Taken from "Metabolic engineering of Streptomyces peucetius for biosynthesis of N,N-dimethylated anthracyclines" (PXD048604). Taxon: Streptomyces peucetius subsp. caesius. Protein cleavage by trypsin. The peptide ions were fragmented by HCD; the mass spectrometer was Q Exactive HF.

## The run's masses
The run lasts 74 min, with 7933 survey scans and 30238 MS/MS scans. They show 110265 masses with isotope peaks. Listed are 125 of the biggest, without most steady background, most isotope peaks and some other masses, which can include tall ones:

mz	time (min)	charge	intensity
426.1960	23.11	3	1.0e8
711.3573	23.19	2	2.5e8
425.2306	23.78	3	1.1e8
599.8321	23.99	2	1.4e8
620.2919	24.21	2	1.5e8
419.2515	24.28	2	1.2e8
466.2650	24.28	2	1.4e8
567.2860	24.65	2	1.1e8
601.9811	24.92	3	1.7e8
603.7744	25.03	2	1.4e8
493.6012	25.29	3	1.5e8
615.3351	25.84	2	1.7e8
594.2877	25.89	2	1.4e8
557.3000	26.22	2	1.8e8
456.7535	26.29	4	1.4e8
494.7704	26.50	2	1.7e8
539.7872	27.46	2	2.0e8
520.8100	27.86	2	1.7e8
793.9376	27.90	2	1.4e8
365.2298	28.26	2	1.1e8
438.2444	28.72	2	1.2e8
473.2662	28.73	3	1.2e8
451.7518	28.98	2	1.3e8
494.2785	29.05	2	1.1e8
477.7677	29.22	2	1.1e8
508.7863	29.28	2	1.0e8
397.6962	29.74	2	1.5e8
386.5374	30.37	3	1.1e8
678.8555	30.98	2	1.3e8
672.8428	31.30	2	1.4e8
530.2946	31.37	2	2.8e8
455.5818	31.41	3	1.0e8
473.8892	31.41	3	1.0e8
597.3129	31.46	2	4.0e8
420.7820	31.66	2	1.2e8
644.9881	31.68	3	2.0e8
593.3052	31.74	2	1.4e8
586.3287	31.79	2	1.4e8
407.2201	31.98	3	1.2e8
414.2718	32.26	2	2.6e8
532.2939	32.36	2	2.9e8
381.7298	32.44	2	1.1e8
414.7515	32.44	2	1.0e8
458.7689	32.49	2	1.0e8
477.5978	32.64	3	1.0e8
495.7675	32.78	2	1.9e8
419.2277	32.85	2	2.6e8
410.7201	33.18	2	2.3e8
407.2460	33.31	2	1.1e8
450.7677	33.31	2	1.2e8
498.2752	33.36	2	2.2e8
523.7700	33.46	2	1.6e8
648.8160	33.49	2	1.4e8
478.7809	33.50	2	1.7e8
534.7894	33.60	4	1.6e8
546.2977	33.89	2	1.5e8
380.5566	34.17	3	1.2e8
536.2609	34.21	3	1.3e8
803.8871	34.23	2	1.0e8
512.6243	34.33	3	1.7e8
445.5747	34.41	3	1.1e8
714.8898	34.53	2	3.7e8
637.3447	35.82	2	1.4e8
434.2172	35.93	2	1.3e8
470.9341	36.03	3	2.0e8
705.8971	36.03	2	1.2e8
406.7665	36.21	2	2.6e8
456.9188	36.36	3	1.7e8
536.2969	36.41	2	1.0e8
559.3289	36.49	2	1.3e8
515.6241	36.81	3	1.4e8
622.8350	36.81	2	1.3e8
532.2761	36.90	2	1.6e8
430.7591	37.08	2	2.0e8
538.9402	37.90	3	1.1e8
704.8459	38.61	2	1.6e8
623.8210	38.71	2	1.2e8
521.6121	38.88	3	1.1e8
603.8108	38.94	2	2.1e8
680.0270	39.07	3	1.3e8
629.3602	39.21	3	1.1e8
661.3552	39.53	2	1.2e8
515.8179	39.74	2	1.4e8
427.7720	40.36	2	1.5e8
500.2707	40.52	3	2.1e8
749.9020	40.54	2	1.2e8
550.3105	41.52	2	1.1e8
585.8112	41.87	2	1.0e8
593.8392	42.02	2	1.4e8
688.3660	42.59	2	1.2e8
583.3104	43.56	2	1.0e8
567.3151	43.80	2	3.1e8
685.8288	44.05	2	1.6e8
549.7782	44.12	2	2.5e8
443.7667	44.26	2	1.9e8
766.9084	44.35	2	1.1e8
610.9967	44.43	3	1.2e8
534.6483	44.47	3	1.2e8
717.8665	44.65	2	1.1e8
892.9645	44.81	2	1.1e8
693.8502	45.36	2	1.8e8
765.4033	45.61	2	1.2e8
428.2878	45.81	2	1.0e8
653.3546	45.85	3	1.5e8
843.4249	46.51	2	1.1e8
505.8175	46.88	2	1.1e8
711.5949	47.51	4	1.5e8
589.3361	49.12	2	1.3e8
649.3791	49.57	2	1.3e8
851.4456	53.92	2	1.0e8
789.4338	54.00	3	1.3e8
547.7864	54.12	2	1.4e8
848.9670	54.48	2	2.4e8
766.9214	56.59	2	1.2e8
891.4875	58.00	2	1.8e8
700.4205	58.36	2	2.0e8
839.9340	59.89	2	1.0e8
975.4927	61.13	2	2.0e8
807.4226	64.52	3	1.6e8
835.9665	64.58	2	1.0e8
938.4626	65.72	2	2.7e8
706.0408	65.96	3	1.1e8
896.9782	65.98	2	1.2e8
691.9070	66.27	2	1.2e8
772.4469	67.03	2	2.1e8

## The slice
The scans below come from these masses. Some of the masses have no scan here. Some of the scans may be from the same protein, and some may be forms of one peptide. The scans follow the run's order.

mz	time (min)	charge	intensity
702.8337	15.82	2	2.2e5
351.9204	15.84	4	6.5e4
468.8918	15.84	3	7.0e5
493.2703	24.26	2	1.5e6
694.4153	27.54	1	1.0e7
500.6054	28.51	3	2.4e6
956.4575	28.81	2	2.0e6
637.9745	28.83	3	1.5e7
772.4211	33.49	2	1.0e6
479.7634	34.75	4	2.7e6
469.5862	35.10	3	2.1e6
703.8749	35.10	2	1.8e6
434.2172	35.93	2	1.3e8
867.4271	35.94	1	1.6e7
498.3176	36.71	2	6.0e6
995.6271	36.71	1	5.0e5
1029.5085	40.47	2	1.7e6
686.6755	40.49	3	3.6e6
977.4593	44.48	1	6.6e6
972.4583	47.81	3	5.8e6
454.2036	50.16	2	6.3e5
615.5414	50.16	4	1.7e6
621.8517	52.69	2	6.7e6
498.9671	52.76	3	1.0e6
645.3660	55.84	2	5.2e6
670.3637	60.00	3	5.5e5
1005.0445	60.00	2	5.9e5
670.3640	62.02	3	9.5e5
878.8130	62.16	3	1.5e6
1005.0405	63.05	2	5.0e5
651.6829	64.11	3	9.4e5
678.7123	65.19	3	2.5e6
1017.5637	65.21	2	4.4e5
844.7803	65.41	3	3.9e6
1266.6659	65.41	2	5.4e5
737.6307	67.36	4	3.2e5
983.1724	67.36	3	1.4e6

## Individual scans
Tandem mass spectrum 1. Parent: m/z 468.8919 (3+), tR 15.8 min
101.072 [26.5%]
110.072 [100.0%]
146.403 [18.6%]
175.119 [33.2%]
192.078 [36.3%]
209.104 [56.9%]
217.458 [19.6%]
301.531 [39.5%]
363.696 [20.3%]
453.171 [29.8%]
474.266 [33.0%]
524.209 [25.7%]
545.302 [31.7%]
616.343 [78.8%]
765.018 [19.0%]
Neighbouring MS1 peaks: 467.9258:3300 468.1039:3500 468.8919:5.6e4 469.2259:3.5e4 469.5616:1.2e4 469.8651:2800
Peptide: AHDEAHQAAAVER
Est. probability: 0.99
Source protein: SDR family oxidoreductase (OGH68_05385, A0ABY6I1U5)
Marked peaks:
* 175.12 = y1
* 474.27 = y4
* 545.30 = y5
* 616.34 = y6
* 209.10 = b2
* 453.17 = b4
* 524.21 = b5
* 363.70 = y7-H2O^2
* 101.07 = imm Q
* 110.07 = imm H

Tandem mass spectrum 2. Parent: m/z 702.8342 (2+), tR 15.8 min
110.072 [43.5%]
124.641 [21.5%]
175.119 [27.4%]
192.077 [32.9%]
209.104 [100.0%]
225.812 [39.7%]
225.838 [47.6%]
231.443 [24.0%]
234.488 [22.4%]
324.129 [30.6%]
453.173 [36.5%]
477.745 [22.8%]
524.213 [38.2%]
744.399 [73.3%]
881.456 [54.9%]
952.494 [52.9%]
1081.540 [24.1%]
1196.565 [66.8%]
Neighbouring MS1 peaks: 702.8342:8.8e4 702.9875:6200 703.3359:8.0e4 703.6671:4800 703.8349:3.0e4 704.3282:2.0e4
Same neutral mass as scan 1, in a different charge state and at about the same time. The peaks in common include scan 1's b2, b4, b5 and y1.
Peptide: AHDEAHQAAAVER
Est. probability: 0.99
Source protein: SDR family oxidoreductase (OGH68_05385, A0ABY6I1U5)
Marked peaks:
* 175.12 = y1
* 744.40 = y7
* 881.46 = y8
* 952.49 = y9
* 1081.54 = y10
* 1196.57 = y11
* 209.10 = b2
* 324.13 = b3
* 453.17 = b4
* 524.21 = b5
* 110.07 = imm H

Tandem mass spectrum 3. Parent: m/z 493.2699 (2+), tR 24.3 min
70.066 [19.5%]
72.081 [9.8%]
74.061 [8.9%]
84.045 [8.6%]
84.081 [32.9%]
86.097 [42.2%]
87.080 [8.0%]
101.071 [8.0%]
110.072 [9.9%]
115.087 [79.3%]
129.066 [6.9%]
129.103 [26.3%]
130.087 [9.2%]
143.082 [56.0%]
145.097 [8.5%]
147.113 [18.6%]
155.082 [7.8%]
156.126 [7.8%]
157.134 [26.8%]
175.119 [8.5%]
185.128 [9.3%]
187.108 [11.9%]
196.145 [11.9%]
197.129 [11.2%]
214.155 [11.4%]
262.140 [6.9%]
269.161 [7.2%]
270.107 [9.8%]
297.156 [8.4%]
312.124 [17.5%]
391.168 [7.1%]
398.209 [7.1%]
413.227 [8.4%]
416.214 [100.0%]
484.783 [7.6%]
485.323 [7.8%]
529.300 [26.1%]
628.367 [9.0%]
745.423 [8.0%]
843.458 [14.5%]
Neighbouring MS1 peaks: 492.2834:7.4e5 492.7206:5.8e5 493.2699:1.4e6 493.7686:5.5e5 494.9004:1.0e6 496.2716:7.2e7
Peptide: AAGGTVLPGDK
Est. probability: 0.99
Marked peaks:
* 147.11 = y1
* 262.14 = y2
* 416.21 = y4
* 529.30 = y5
* 628.37 = y6
* 843.46 = y9
* 143.08 = b2
* 129.10 = y1-H2O
* 130.09 = y1-NH3
* 413.23 = y9-H2O^2
* 115.09 = a2
* 101.07 = internal AG-CO
* 129.07 = internal AG
* 155.08 = internal PG
* 270.11 = internal PGD
* 70.07 = imm P
* 72.08 = imm V
* 74.06 = imm T
* 84.08 = imm K-NH3
* 86.10 = imm L/I

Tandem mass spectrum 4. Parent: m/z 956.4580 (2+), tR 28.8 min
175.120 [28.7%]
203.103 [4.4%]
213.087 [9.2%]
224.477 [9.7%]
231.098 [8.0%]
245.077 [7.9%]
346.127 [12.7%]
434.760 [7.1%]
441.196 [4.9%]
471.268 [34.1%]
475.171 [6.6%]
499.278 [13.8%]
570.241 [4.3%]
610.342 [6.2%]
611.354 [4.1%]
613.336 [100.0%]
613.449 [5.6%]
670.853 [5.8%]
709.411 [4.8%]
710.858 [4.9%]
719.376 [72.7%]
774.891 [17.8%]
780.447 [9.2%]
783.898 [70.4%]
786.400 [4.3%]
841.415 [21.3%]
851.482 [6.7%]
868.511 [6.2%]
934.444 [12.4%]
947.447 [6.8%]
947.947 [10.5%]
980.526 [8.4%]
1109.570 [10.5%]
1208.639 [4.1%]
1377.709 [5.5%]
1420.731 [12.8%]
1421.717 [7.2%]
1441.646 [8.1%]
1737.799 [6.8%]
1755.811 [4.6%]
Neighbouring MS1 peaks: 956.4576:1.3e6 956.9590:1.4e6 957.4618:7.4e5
Peptide: TEDEPDVEEAAVRPAQR
Est. probability: 0.99
Marked peaks:
* 175.12 = y1
* 471.27 = y4
* 868.51 = y8
* 434.76 = y8^2
* 499.28 = y9^2
* 613.34 = y11^2
* 670.85 = y12^2
* 719.38 = y13^2
* 783.90 = y14^2
* 841.42 = y15^2
* 231.10 = b2
* 346.13 = b3
* 475.17 = b4
* 1441.65 = b13
* 1737.80 = b16
* 610.34 = y5-NH3
* 709.41 = y6-NH3
* 780.45 = y7-NH3
* 851.48 = y8-NH3
* 980.53 = y9-NH3
* 1109.57 = y10-NH3
* 1208.64 = y11-NH3
* 1420.73 = y13-NH3
* 710.86 = y13-NH3^2
* 774.89 = y14-H2O^2
* 213.09 = b2-H2O
* 203.10 = a2
* 947.45 = precursor-H2O^2
* 947.95 = precursor-NH3^2
* 245.08 = internal ED
* 441.20 = internal EPDV
* 570.24 = internal PDVEE

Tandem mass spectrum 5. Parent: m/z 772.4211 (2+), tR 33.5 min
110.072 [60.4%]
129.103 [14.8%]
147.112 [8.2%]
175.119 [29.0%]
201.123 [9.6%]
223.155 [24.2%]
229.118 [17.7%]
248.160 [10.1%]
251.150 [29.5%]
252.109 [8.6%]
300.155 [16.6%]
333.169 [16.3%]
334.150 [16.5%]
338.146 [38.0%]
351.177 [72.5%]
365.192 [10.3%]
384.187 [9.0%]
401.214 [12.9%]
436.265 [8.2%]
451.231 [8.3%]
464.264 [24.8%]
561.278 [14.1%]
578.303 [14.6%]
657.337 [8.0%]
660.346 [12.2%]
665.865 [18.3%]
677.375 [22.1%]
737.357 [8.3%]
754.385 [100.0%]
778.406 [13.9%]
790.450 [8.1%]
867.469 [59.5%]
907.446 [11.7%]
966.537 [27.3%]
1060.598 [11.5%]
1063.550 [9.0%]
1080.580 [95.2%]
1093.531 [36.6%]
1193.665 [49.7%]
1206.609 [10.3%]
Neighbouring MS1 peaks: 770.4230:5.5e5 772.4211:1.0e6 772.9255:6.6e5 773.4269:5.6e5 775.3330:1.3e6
Peptide: VNHLNVLPQGAPER
Est. probability: 0.99
Marked peaks:
* 175.12 = y1
* 401.21 = y3
* 657.34 = y6
* 754.39 = y7
* 867.47 = y8
* 966.54 = y9
* 1080.58 = y10
* 1193.67 = y11
* 665.87 = y12^2
* 351.18 = b3
* 464.26 = b4
* 578.30 = b5
* 677.38 = b6
* 790.45 = b7
* 384.19 = y3-NH3
* 737.36 = y7-NH3
* 1063.55 = y10-NH3
* 333.17 = b3-H2O
* 334.15 = b3-NH3
* 561.28 = b5-NH3
* 660.35 = b6-NH3
* 436.27 = a4
* 223.16 = internal HL-CO
* 251.15 = internal HL
* 252.11 = internal NH
* 365.19 = internal NHL
* 110.07 = imm H
Probable second peptide in the scan: AEHIWEGVSSATTR, charge 2, m/z 772.38; its peaks: b3 338.15, b4 451.23, y8 778.41, y9 907.45, y10 1093.53, y11 1206.61

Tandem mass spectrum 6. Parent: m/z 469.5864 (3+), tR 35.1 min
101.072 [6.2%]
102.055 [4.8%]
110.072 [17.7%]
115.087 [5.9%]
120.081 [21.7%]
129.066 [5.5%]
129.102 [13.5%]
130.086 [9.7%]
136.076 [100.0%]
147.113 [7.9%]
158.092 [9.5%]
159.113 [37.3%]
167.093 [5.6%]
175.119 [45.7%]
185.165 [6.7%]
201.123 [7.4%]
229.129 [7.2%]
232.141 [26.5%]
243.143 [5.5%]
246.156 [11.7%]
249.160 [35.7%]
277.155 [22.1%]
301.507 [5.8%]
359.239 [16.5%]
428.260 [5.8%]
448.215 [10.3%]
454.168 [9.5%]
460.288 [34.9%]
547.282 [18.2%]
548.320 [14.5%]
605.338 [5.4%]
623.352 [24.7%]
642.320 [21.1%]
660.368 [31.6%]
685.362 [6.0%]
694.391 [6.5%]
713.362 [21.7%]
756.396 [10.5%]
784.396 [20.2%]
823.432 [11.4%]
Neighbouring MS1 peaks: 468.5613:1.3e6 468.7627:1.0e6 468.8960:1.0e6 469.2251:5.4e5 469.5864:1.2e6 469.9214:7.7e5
Peptide: AGDRLEAAYTLAR
Est. probability: 0.99
Source protein: Acetyl-coenzyme A carboxylase carboxyl transferase subunits beta/alpha (OGH68_10985, A0ABY6I7Z0)
Marked peaks:
* 175.12 = y1
* 246.16 = y2
* 359.24 = y3
* 460.29 = y4
* 623.35 = y5
* 694.39 = y6
* 129.07 = b2
* 642.32 = b6
* 713.36 = b7
* 784.40 = b8
* 158.09 = y1-NH3
* 229.13 = y2-NH3
* 605.34 = y5-H2O
* 101.07 = a2
* 685.36 = a7
* 756.40 = a8
* 102.06 = imm E
* 136.08 = imm Y

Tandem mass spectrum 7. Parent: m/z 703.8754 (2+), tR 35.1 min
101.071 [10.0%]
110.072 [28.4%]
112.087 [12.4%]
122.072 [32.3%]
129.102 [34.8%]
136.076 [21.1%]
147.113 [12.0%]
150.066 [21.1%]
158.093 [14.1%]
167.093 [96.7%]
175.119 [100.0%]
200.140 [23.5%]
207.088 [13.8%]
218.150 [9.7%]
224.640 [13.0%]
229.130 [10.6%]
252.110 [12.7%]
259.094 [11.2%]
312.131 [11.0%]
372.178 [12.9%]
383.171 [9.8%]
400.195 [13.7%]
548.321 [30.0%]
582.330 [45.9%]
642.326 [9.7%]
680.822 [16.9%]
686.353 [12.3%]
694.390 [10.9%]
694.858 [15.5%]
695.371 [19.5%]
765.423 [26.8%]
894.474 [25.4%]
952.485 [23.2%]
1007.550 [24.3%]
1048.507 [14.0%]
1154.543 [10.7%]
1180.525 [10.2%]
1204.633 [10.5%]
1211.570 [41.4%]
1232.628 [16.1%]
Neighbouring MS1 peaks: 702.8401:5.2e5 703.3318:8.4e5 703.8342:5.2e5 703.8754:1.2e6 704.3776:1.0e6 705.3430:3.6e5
Same neutral mass as scan 6, in a different charge state and at about the same time. Shared peaks include that scan's b6, y1 and y6.
Peptide: AGDRLEAAYTLAR
Est. probability: 0.99
Source protein: Acetyl-coenzyme A carboxylase carboxyl transferase subunits beta/alpha (OGH68_10985, A0ABY6I7Z0)
Marked peaks:
* 175.12 = y1
* 694.39 = y6
* 765.42 = y7
* 894.47 = y8
* 1007.55 = y9
* 582.33 = y10^2
* 400.20 = b4
* 642.33 = b6
* 1048.51 = b10
* 1232.63 = b12
* 158.09 = y1-NH3
* 229.13 = y2-NH3
* 383.17 = b4-NH3
* 101.07 = a2
* 1204.63 = a12
* 112.09 = imm R-NH3
* 136.08 = imm Y

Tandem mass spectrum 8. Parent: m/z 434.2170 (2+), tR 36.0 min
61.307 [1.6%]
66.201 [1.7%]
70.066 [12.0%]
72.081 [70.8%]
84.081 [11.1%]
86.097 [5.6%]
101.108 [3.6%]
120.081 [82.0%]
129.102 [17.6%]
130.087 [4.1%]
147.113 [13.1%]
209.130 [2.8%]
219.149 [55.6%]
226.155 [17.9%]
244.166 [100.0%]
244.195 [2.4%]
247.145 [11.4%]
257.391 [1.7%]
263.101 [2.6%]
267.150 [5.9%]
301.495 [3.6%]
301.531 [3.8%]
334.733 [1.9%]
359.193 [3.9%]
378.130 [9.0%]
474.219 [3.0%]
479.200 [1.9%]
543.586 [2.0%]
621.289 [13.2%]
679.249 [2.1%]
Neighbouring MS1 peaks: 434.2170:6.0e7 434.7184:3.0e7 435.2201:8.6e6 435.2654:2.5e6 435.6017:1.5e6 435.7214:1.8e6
Peptide: VFFDDPK
Est. probability: 0.99
Marked peaks:
* 147.11 = y1
* 244.17 = y2
* 359.19 = y3
* 474.22 = y4
* 621.29 = y5
* 247.15 = b2
* 129.10 = y1-H2O
* 130.09 = y1-NH3
* 226.16 = y2-H2O
* 219.15 = a2
* 263.10 = internal FD
* 378.13 = internal FDD
* 70.07 = imm P
* 72.08 = imm V
* 84.08 = imm K-NH3
* 101.11 = imm K
* 120.08 = imm F

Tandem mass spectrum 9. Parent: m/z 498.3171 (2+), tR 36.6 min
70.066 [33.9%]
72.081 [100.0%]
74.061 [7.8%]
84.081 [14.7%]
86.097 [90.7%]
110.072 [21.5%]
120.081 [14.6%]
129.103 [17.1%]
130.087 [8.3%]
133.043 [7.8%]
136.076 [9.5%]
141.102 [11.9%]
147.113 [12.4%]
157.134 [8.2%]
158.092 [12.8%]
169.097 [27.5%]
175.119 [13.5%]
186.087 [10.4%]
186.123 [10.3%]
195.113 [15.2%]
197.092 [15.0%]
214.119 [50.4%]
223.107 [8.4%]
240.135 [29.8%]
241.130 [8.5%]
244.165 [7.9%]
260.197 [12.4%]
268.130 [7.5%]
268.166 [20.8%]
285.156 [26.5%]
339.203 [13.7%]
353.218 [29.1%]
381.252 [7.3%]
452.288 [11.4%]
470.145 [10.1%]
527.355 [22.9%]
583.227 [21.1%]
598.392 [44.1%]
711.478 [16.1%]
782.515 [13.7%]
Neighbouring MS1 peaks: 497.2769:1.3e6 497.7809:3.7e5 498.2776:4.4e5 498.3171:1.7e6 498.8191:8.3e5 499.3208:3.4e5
Peptide: VNAIAPAVIK
Est. probability: 0.99
Source protein: SDR family oxidoreductase (OGH68_05385, A0ABY6I1U5)
Marked peaks:
* 147.11 = y1
* 260.20 = y2
* 527.36 = y5
* 598.39 = y6
* 711.48 = y7
* 782.52 = y8
* 214.12 = b2
* 285.16 = b3
* 129.10 = y1-H2O
* 130.09 = y1-NH3
* 197.09 = b2-NH3
* 268.13 = b3-NH3
* 186.12 = a2
* 141.10 = internal AP-CO
* 158.09 = internal NA-CO
* 169.10 = internal AP
* 186.09 = internal NA
* 240.14 = internal APA
* 268.17 = internal PAV
* 339.20 = internal APAV
* 353.22 = internal AIAP
* 381.25 = internal PAVI
* 70.07 = imm P
* 72.08 = imm V
* 84.08 = imm K-NH3
* 86.10 = imm L/I

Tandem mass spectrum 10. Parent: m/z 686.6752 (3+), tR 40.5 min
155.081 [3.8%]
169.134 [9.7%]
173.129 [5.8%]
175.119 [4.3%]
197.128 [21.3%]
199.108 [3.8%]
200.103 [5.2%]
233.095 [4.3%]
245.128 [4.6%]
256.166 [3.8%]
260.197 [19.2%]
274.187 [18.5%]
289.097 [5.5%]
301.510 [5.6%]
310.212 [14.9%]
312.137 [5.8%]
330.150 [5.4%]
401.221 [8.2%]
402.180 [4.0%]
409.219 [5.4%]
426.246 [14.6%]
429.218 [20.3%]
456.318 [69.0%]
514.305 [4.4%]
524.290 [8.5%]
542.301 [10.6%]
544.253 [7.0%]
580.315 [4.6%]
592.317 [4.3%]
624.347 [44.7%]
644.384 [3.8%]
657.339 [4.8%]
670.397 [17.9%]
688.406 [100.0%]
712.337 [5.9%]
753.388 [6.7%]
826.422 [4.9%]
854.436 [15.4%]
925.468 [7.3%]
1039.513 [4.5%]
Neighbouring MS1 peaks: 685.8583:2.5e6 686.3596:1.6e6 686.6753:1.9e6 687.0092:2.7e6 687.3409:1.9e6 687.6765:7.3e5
Peptide: AALC[+57.0215]GAIAQYNATEPTPGPR
Est. probability: 0.99
Marked peaks:
* 175.12 = y1
* 426.25 = y4
* 624.35 = y6
* 753.39 = y7
* 854.44 = y8
* 925.47 = y9
* 1039.51 = y10
* 256.17 = b3
* 544.25 = b6
* 657.34 = b7
* 409.22 = y4-NH3
* 289.10 = internal C[+57.0215]GA
* 402.18 = internal ALC[+57.0215]G

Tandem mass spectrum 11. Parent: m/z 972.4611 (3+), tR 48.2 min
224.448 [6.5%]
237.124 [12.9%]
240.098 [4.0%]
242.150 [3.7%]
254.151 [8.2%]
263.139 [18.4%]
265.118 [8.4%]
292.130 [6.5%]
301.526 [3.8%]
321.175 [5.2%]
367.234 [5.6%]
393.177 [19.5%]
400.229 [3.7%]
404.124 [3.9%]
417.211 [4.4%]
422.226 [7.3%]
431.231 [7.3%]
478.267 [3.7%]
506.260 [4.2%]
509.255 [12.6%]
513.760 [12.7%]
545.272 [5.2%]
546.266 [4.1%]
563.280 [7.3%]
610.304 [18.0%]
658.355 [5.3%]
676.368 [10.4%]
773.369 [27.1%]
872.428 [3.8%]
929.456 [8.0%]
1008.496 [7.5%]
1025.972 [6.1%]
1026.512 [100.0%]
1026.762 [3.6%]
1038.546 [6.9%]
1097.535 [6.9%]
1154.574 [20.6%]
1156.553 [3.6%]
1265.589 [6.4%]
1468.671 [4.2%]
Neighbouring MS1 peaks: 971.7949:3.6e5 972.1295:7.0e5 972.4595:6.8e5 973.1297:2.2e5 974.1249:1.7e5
Peptide: not identified

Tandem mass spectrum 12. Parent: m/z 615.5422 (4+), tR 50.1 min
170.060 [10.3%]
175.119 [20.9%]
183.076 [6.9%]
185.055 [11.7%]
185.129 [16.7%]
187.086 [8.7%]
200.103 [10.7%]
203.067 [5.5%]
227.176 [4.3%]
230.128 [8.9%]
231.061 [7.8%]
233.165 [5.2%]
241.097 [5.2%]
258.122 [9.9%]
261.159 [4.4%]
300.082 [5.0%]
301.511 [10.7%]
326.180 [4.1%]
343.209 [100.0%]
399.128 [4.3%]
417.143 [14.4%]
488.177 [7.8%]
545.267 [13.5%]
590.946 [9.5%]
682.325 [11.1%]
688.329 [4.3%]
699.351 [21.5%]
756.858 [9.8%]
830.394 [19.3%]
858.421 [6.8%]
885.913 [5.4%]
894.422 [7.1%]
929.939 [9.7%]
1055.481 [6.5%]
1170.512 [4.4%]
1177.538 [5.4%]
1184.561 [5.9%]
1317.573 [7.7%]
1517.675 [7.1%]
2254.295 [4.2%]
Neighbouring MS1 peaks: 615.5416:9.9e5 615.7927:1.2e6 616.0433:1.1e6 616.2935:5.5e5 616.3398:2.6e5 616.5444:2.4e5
Peptide: DDWALAQFDGRPLYEHSDPAR
Est. probability: 0.99
Marked peaks:
* 175.12 = y1
* 343.21 = y3
* 545.27 = y5
* 682.33 = y6
* 1184.56 = y10
* 699.35 = y12^2
* 756.86 = y13^2
* 830.39 = y14^2
* 894.42 = y15^2
* 929.94 = y16^2
* 231.06 = b2
* 417.14 = b3
* 488.18 = b4
* 326.18 = y3-NH3
* 885.91 = y15-NH3^2
* 399.13 = b3-H2O
* 203.07 = a2
* 185.13 = internal AL
* 200.10 = internal AQ
* 230.13 = internal WA-CO
* 258.12 = internal WA

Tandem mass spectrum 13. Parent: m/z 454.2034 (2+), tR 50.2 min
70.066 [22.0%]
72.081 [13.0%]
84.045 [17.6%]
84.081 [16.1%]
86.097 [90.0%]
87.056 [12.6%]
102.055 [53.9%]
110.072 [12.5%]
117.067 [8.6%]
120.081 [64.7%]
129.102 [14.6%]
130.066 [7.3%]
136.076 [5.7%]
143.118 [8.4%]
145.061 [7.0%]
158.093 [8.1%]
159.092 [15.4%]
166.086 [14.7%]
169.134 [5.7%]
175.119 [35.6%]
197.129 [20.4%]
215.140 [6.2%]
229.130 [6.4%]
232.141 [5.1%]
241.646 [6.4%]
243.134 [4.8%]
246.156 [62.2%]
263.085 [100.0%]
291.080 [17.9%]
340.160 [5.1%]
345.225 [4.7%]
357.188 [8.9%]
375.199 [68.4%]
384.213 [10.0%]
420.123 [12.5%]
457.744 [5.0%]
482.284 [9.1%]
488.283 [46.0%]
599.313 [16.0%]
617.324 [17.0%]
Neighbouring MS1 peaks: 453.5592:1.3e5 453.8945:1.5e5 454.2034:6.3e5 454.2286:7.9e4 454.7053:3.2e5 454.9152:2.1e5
Peptide: unassigned

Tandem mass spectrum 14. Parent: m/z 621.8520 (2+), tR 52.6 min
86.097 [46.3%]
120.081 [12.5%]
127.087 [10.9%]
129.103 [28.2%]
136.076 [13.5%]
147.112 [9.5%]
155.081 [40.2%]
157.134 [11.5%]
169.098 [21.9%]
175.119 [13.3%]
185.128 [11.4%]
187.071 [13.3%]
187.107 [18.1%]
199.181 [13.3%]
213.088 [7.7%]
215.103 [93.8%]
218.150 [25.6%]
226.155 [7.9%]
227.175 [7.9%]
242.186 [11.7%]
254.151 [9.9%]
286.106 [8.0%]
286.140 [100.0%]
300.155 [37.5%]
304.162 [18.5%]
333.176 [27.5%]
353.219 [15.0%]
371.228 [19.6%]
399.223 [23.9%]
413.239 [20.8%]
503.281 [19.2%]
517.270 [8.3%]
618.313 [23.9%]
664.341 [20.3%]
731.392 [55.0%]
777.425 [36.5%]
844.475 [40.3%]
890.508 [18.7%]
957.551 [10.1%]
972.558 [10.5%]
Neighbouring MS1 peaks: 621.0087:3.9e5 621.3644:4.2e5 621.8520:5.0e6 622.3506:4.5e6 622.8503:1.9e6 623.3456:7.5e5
Peptide: VDALILDAVDAK
Est. probability: 0.99
Marked peaks:
* 147.11 = y1
* 218.15 = y2
* 333.18 = y3
* 503.28 = y5
* 618.31 = y6
* 731.39 = y7
* 844.48 = y8
* 957.55 = y9
* 215.10 = b2
* 286.14 = b3
* 399.22 = b4
* 129.10 = y1-H2O
* 187.11 = a2
* 371.23 = a4
* 157.13 = internal AL-CO
* 185.13 = internal AL
* 187.07 = internal DA
* 199.18 = internal LI-CO
* 227.18 = internal LI
* 300.16 = internal DAL
* 413.24 = internal DALI
* 86.10 = imm L/I

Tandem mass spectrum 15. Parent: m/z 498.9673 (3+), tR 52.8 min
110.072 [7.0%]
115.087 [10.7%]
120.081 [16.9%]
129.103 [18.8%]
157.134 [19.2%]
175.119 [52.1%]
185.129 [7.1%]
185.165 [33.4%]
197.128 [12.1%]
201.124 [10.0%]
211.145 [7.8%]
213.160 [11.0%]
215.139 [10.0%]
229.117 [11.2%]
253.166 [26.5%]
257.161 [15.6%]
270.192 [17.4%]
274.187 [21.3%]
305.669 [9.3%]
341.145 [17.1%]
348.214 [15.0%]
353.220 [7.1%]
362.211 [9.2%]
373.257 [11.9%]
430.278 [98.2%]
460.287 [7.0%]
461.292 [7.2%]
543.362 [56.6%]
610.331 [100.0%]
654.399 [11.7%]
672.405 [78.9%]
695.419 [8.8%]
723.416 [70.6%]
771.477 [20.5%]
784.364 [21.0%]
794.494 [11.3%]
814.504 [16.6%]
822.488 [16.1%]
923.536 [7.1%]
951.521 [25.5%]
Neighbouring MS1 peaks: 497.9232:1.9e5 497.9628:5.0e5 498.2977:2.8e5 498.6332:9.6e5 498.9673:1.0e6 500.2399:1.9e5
Peptide: LRPQDLVELGVVR at M+1
Est. probability: 0.99
Source protein: Acetyl-coenzyme A carboxylase carboxyl transferase subunits beta/alpha (OGH68_10985, A0ABY6I7Z0)
Marked peaks:
* 175.12 = y1
* 274.19 = y2
* 373.26 = y3
* 430.28 = y4
* 543.36 = y5
* 672.41 = y6
* 771.48 = y7
* 270.19 = b2
* 610.33 = b5
* 305.67 = b5^2
* 723.42 = b6
* 362.21 = b6^2
* 822.49 = b7
* 951.52 = b8
* 257.16 = y2-NH3
* 654.40 = y6-H2O
* 253.17 = b2-NH3
* 695.42 = a6
* 794.49 = a7
* 923.54 = a8
* 185.17 = internal LV-CO
* 201.12 = internal DL-CO
* 213.16 = internal LV
* 229.12 = internal DL
* 341.15 = internal PQD

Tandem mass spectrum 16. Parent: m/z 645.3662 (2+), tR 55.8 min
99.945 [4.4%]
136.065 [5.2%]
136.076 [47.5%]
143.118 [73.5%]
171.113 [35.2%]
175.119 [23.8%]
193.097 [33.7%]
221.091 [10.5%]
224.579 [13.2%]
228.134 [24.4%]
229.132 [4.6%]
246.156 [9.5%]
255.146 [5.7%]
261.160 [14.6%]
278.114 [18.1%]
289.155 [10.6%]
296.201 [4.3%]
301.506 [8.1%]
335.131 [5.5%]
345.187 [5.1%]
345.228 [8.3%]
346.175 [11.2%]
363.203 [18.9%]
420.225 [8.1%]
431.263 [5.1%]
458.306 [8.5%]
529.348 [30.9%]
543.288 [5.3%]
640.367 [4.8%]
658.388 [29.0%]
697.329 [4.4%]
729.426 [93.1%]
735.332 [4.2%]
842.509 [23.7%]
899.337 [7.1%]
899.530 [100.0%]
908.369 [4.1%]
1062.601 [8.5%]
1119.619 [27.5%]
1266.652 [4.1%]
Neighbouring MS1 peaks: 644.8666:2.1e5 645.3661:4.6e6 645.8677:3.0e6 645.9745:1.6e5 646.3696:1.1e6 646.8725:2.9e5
Peptide: GIGYGIAEALVAR
Est. probability: 0.99
Source protein: SDR family oxidoreductase (OGH68_05385, A0ABY6I1U5)
Marked peaks:
* 175.12 = y1
* 246.16 = y2
* 345.23 = y3
* 458.31 = y4
* 529.35 = y5
* 658.39 = y6
* 729.43 = y7
* 842.51 = y8
* 899.53 = y9
* 1062.60 = y10
* 1119.62 = y11
* 171.11 = b2
* 228.13 = b3
* 229.13 = y2-NH3
* 543.29 = b6-H2O
* 143.12 = a2
* 193.10 = internal GY-CO
* 221.09 = internal GY
* 278.11 = internal GYG
* 136.08 = imm Y

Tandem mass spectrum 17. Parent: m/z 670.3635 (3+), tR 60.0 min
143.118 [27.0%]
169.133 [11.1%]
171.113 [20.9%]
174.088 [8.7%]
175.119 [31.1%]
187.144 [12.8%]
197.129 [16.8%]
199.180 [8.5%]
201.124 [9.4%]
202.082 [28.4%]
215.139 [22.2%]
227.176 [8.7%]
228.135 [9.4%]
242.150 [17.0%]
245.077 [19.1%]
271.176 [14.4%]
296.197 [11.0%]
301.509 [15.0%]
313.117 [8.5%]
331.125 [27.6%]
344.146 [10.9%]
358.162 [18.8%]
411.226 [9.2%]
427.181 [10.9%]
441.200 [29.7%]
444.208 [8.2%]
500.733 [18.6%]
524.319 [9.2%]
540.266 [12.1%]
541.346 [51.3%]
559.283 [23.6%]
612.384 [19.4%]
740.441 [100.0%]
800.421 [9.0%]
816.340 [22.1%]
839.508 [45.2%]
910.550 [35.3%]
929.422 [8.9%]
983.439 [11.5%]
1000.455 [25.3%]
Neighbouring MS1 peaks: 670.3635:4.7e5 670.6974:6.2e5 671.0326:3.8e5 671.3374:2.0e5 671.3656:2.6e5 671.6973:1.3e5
Peptide: NSEIQDEIAVAVAGAPVVAR
Est. probability: 0.99
Marked peaks:
* 175.12 = y1
* 541.35 = y5
* 271.18 = y5^2
* 612.38 = y6
* 740.44 = y8
* 839.51 = y9
* 910.55 = y10
* 202.08 = b2
* 331.13 = b3
* 444.21 = b4
* 816.34 = b7
* 929.42 = b8
* 1000.46 = b9
* 524.32 = y5-NH3
* 313.12 = b3-H2O
* 427.18 = b4-NH3
* 983.44 = b9-NH3
* 174.09 = a2
* 143.12 = internal AV-CO
* 169.13 = internal PV-CO
* 171.11 = internal AV
* 197.13 = internal PV
* 228.14 = internal VAG
* 242.15 = internal IQ
* 245.08 = internal DE
* 296.20 = internal PVV
* 358.16 = internal DEI

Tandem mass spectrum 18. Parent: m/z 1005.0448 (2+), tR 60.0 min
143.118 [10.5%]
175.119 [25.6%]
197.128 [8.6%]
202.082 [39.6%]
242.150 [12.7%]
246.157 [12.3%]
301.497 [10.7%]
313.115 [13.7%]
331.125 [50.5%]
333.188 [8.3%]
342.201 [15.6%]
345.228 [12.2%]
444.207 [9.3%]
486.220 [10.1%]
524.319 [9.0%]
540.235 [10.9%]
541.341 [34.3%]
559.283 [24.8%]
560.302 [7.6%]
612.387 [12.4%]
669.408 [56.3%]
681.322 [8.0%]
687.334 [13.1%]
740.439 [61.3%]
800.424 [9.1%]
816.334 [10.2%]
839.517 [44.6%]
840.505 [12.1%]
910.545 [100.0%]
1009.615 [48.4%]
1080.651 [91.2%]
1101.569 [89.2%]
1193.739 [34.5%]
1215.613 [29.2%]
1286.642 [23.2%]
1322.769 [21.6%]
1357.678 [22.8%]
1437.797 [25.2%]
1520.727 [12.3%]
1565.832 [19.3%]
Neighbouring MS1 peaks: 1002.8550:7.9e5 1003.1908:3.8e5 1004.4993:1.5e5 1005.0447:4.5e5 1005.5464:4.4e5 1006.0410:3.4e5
Same neutral mass as scan 17, in a different charge state and at about the same time. Shared peaks include scan 17's b4, b7, y1, y5, y6, y8, y9 and y10.
Peptide: NSEIQDEIAVAVAGAPVVAR
Est. probability: 0.90
Marked peaks:
* 175.12 = y1
* 246.16 = y2
* 345.23 = y3
* 541.34 = y5
* 612.39 = y6
* 669.41 = y7
* 740.44 = y8
* 839.52 = y9
* 910.55 = y10
* 1009.62 = y11
* 1080.65 = y12
* 1193.74 = y13
* 1322.77 = y14
* 1437.80 = y15
* 202.08 = b2
* 331.13 = b3
* 444.21 = b4
* 816.33 = b7
* 524.32 = y5-NH3
* 313.12 = b3-H2O
* 197.13 = internal PV
* 242.15 = internal IQ
* 486.22 = internal EIQD
Probable second peptide in the scan: LLDFYAANPGFIQPESAR, charge 2, m/z 1005.01; its peaks: y3 333.19, b3 342.20, y5 559.28, y7 800.42, y10 1101.57, y11 1215.61, y12 1286.64, y13 1357.68

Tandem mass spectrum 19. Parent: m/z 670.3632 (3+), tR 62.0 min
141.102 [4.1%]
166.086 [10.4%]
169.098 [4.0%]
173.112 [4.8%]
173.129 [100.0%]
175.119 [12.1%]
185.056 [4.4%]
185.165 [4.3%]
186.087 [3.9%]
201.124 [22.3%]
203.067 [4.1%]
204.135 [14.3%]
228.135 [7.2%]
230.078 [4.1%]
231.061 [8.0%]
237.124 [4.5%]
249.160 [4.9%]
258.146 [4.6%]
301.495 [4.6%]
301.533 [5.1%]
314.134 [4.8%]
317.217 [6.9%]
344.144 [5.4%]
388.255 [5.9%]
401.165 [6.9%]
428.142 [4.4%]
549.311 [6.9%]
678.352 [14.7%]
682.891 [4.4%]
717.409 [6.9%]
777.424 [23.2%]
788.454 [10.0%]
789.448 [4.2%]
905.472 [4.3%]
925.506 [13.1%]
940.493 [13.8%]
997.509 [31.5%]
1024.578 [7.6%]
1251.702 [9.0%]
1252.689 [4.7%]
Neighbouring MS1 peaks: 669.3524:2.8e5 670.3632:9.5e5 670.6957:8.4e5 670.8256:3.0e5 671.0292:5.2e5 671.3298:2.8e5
Peptide: none found

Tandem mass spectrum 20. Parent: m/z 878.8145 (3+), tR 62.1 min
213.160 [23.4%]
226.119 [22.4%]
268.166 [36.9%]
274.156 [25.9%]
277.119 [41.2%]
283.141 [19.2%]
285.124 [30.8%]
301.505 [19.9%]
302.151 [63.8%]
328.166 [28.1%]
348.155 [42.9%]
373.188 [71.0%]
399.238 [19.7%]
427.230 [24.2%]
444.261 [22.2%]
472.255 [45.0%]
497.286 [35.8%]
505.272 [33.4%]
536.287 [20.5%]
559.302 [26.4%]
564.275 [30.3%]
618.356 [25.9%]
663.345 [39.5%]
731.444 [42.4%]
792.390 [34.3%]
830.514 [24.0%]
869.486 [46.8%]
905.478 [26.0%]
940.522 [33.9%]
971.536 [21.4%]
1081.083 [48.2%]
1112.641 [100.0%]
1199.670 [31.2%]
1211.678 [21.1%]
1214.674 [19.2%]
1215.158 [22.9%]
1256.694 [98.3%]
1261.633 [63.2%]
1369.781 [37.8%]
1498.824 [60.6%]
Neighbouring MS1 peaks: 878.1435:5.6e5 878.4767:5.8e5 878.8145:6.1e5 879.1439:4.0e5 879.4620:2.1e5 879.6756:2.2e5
Peptide: unidentified

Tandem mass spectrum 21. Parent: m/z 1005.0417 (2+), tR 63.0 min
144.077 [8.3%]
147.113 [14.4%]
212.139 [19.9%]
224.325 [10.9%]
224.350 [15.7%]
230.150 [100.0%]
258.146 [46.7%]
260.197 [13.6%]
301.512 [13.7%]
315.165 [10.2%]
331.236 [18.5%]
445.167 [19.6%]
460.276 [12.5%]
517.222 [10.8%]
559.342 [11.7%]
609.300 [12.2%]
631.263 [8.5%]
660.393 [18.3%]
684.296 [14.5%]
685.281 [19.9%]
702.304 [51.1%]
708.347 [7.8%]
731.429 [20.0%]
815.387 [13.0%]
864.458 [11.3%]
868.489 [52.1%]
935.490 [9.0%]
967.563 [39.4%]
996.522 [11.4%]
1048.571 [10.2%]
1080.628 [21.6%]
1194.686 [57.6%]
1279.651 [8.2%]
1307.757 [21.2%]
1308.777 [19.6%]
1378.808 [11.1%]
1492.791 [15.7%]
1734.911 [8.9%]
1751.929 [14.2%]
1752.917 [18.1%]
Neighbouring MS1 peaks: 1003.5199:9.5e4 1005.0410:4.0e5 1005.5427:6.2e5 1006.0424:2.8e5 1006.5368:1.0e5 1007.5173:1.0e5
Peptide: [+57.0215]-SLGSDNAINIVHATVEALK
Est. probability: 0.65
Marked peaks:
* 147.11 = y1
* 260.20 = y2
* 331.24 = y3
* 460.28 = y4
* 559.34 = y5
* 660.39 = y6
* 731.43 = y7
* 868.49 = y8
* 967.56 = y9
* 1080.63 = y10
* 1194.69 = y11
* 1307.76 = y12
* 1378.81 = y13
* 1751.93 = y17
* 258.15 = b2
* 315.17 = b3
* 517.22 = b5
* 631.26 = b6
* 702.30 = b7
* 815.39 = b8
* 1734.91 = y17-NH3
* 684.30 = b7-H2O
* 685.28 = b7-NH3
* 230.15 = a2
* 996.52 = precursor-NH3^2
* 1752.92 = y17+i

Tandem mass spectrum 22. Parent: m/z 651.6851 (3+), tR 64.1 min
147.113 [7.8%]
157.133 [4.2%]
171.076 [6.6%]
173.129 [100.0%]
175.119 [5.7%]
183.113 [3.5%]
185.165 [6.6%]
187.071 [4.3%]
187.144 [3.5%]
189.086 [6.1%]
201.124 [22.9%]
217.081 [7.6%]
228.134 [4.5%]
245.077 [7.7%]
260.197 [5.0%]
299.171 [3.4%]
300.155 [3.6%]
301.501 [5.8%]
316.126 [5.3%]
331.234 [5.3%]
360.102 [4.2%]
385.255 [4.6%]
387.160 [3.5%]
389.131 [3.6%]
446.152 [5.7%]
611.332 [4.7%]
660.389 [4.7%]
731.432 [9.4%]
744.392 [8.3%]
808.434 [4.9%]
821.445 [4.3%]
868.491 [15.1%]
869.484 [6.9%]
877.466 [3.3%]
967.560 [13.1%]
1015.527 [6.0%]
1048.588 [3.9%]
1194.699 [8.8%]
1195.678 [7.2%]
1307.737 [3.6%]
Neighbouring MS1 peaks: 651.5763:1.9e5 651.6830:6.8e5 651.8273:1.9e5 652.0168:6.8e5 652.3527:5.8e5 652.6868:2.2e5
Peptide: SLGSDNAIN[+0.9840]IVHATVEALK
Est. probability: 0.40
Competing matches: SLGSDN[+0.9840]AINIVHATVEALK, 0.40; SLGSDNAINIVHATVEALK at M+1, 0.15
Marked peaks (first sequence):
* 147.11 = y1
* 260.20 = y2
* 331.23 = y3
* 660.39 = y6
* 731.43 = y7
* 868.49 = y8
* 967.56 = y9
* 1195.68 = y11
* 201.12 = b2
* 183.11 = b2-H2O
* 173.13 = a2
* 299.17 = internal NAI
* 300.16 = internal AIN[+0.9840]

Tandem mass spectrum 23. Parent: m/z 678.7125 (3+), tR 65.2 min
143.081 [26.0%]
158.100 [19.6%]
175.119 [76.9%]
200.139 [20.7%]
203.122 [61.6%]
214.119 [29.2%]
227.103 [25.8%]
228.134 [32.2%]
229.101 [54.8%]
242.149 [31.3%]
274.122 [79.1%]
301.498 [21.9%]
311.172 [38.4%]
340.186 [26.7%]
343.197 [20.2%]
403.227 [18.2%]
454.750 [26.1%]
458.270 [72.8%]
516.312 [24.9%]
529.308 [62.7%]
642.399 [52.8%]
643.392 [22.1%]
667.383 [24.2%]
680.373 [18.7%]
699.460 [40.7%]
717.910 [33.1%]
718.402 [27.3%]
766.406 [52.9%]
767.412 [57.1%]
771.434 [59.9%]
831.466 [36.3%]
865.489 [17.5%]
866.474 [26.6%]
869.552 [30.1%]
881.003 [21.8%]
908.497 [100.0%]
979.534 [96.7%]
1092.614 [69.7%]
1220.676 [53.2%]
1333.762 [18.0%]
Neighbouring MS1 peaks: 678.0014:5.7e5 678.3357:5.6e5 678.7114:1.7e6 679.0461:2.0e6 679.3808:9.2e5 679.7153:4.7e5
Peptide: AAMVNLTLQLAHELAPSVR
Est. probability: 0.99
Source protein: SDR family oxidoreductase (OGH68_05385, A0ABY6I1U5)
Marked peaks:
* 175.12 = y1
* 458.27 = y4
* 529.31 = y5
* 642.40 = y6
* 771.43 = y7
* 908.50 = y8
* 454.75 = y8^2
* 979.53 = y9
* 1092.61 = y10
* 1220.68 = y11
* 1333.76 = y12
* 667.38 = y12^2
* 717.91 = y13^2
* 831.47 = y15^2
* 881.00 = y16^2
* 143.08 = b2
* 274.12 = b3
* 200.14 = internal NL-CO
* 214.12 = internal VN
* 228.13 = internal NL
* 242.15 = internal LQ
* 343.20 = internal TLQ

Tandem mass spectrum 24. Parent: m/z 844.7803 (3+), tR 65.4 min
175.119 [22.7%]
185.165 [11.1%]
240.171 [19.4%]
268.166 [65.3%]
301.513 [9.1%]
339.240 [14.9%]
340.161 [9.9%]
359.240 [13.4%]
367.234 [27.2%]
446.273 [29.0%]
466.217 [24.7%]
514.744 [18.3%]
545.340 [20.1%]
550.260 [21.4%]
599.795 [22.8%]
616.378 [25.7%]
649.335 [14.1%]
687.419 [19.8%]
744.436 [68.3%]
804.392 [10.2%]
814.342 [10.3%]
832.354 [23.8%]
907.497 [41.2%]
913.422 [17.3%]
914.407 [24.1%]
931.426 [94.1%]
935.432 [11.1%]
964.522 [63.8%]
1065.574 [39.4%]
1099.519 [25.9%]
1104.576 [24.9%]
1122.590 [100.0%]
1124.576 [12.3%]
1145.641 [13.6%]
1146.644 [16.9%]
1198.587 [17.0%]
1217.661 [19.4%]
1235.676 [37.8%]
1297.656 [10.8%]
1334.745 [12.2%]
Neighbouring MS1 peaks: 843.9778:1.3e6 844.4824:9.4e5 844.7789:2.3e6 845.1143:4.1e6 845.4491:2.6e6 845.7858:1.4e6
Peptide: NPQGGSGSFVPAVVIGTGYGAAVSALR
Est. probability: 0.95
Marked peaks:
* 175.12 = y1
* 359.24 = y3
* 446.27 = y4
* 545.34 = y5
* 616.38 = y6
* 687.42 = y7
* 744.44 = y8
* 907.50 = y9
* 964.52 = y10
* 1065.57 = y11
* 1122.59 = y12
* 1235.68 = y13
* 1334.75 = y14
* 340.16 = b3
* 832.35 = b9
* 931.43 = b10
* 1099.52 = b12
* 1198.59 = b13
* 1297.66 = b14
* 1104.58 = y12-H2O
* 1217.66 = y13-H2O
* 814.34 = b9-H2O
* 913.42 = b10-H2O
* 914.41 = b10-NH3
* 268.17 = internal VPA
* 367.23 = internal VPAV

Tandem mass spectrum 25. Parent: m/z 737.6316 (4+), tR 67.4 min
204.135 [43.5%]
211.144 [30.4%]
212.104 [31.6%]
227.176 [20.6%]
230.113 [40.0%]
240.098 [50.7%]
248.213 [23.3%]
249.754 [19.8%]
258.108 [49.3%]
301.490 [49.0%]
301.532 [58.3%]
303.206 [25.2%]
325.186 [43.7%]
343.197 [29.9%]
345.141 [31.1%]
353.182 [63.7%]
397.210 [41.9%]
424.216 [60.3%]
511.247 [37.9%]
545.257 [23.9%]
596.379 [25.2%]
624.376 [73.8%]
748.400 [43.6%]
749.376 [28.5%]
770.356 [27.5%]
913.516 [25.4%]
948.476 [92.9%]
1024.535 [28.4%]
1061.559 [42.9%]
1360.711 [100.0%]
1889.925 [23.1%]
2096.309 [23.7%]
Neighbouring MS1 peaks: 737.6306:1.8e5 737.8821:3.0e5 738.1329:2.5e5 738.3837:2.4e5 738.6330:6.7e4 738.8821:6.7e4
Peptide: EQIASTASISAADTQIGELIAEAMDKVGK
Est. probability: 0.90
Marked peaks:
* 204.14 = y2
* 303.21 = y3
* 748.40 = y7
* 948.48 = y9
* 1061.56 = y10
* 1360.71 = y13
* 258.11 = b2
* 240.10 = b2-H2O
* 353.18 = b3-H2O
* 424.22 = b4-H2O
* 511.25 = b5-H2O
* 770.36 = b8-H2O
* 230.11 = a2
* 343.20 = a3
* 227.18 = internal LI
* 345.14 = internal DTQ

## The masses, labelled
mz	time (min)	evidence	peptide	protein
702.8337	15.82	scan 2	AHDEAHQAAAVER	SDR family oxidoreductase (A0ABY6I1U5)
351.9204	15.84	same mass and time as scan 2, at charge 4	AHDEAHQAAAVER	SDR family oxidoreductase (A0ABY6I1U5)
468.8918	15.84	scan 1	AHDEAHQAAAVER	SDR family oxidoreductase (A0ABY6I1U5)
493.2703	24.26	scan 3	AAGGTVLPGDK	-
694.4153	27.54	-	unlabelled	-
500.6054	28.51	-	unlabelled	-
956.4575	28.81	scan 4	TEDEPDVEEAAVRPAQR	-
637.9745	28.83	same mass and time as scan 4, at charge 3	TEDEPDVEEAAVRPAQR	-
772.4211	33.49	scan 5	VNHLNVLPQGAPER	-
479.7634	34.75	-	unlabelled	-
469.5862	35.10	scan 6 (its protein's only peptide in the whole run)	AGDRLEAAYTLAR	Acetyl-coenzyme A carboxylase carboxyl transferase subunits beta/alpha (A0ABY6I7Z0) (rests on one peptide)
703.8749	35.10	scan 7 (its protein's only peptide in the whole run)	AGDRLEAAYTLAR	Acetyl-coenzyme A carboxylase carboxyl transferase subunits beta/alpha (A0ABY6I7Z0) (rests on one peptide)
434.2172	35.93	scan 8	VFFDDPK	-
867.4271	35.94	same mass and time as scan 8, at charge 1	VFFDDPK	-
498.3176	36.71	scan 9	VNAIAPAVIK	SDR family oxidoreductase (A0ABY6I1U5)
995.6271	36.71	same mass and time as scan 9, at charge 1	VNAIAPAVIK	SDR family oxidoreductase (A0ABY6I1U5)
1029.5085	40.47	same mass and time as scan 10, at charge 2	AALC[+57.0215]GAIAQYNATEPTPGPR	-
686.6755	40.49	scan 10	AALC[+57.0215]GAIAQYNATEPTPGPR	-
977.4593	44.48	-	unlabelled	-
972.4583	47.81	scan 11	unlabelled	-
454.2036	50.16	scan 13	unlabelled	-
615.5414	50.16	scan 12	DDWALAQFDGRPLYEHSDPAR	-
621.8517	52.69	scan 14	VDALILDAVDAK	-
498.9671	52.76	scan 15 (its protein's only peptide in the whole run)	LRPQDLVELGVVR at M+1	Acetyl-coenzyme A carboxylase carboxyl transferase subunits beta/alpha (A0ABY6I7Z0) (rests on one peptide)
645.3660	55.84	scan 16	GIGYGIAEALVAR	SDR family oxidoreductase (A0ABY6I1U5)
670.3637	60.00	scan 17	NSEIQDEIAVAVAGAPVVAR	-
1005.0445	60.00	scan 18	NSEIQDEIAVAVAGAPVVAR	-
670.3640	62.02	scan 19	unlabelled	-
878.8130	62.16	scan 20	unlabelled	-
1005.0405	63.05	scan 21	[+57.0215]-SLGSDNAINIVHATVEALK (uncertain)	-
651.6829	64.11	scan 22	SLGSDNAIN[+0.9840]IVHATVEALK (modification uncertain)	-
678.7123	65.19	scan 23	AAMVNLTLQLAHELAPSVR	SDR family oxidoreductase (A0ABY6I1U5)
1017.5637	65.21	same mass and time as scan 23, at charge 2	AAMVNLTLQLAHELAPSVR	SDR family oxidoreductase (A0ABY6I1U5)
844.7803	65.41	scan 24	NPQGGSGSFVPAVVIGTGYGAAVSALR	-
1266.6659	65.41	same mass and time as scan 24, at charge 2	NPQGGSGSFVPAVVIGTGYGAAVSALR	-
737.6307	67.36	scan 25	EQIASTASISAADTQIGELIAEAMDKVGK	-
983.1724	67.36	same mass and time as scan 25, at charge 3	EQIASTASISAADTQIGELIAEAMDKVGK	-

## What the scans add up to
- Scans 1, 2, 9, 16 and 23: 4 peptides of SDR family oxidoreductase (OGH68_05385, A0ABY6I1U5). These scans cover residues 26-38, 71-83 and 168-196 of its 259 residues.
- Scans 6, 7 and 15: 2 peptides of Acetyl-coenzyme A carboxylase carboxyl transferase subunits beta/alpha (OGH68_10985, A0ABY6I7Z0). These scans cover residues 86-98 and 440-452 of its 459 residues.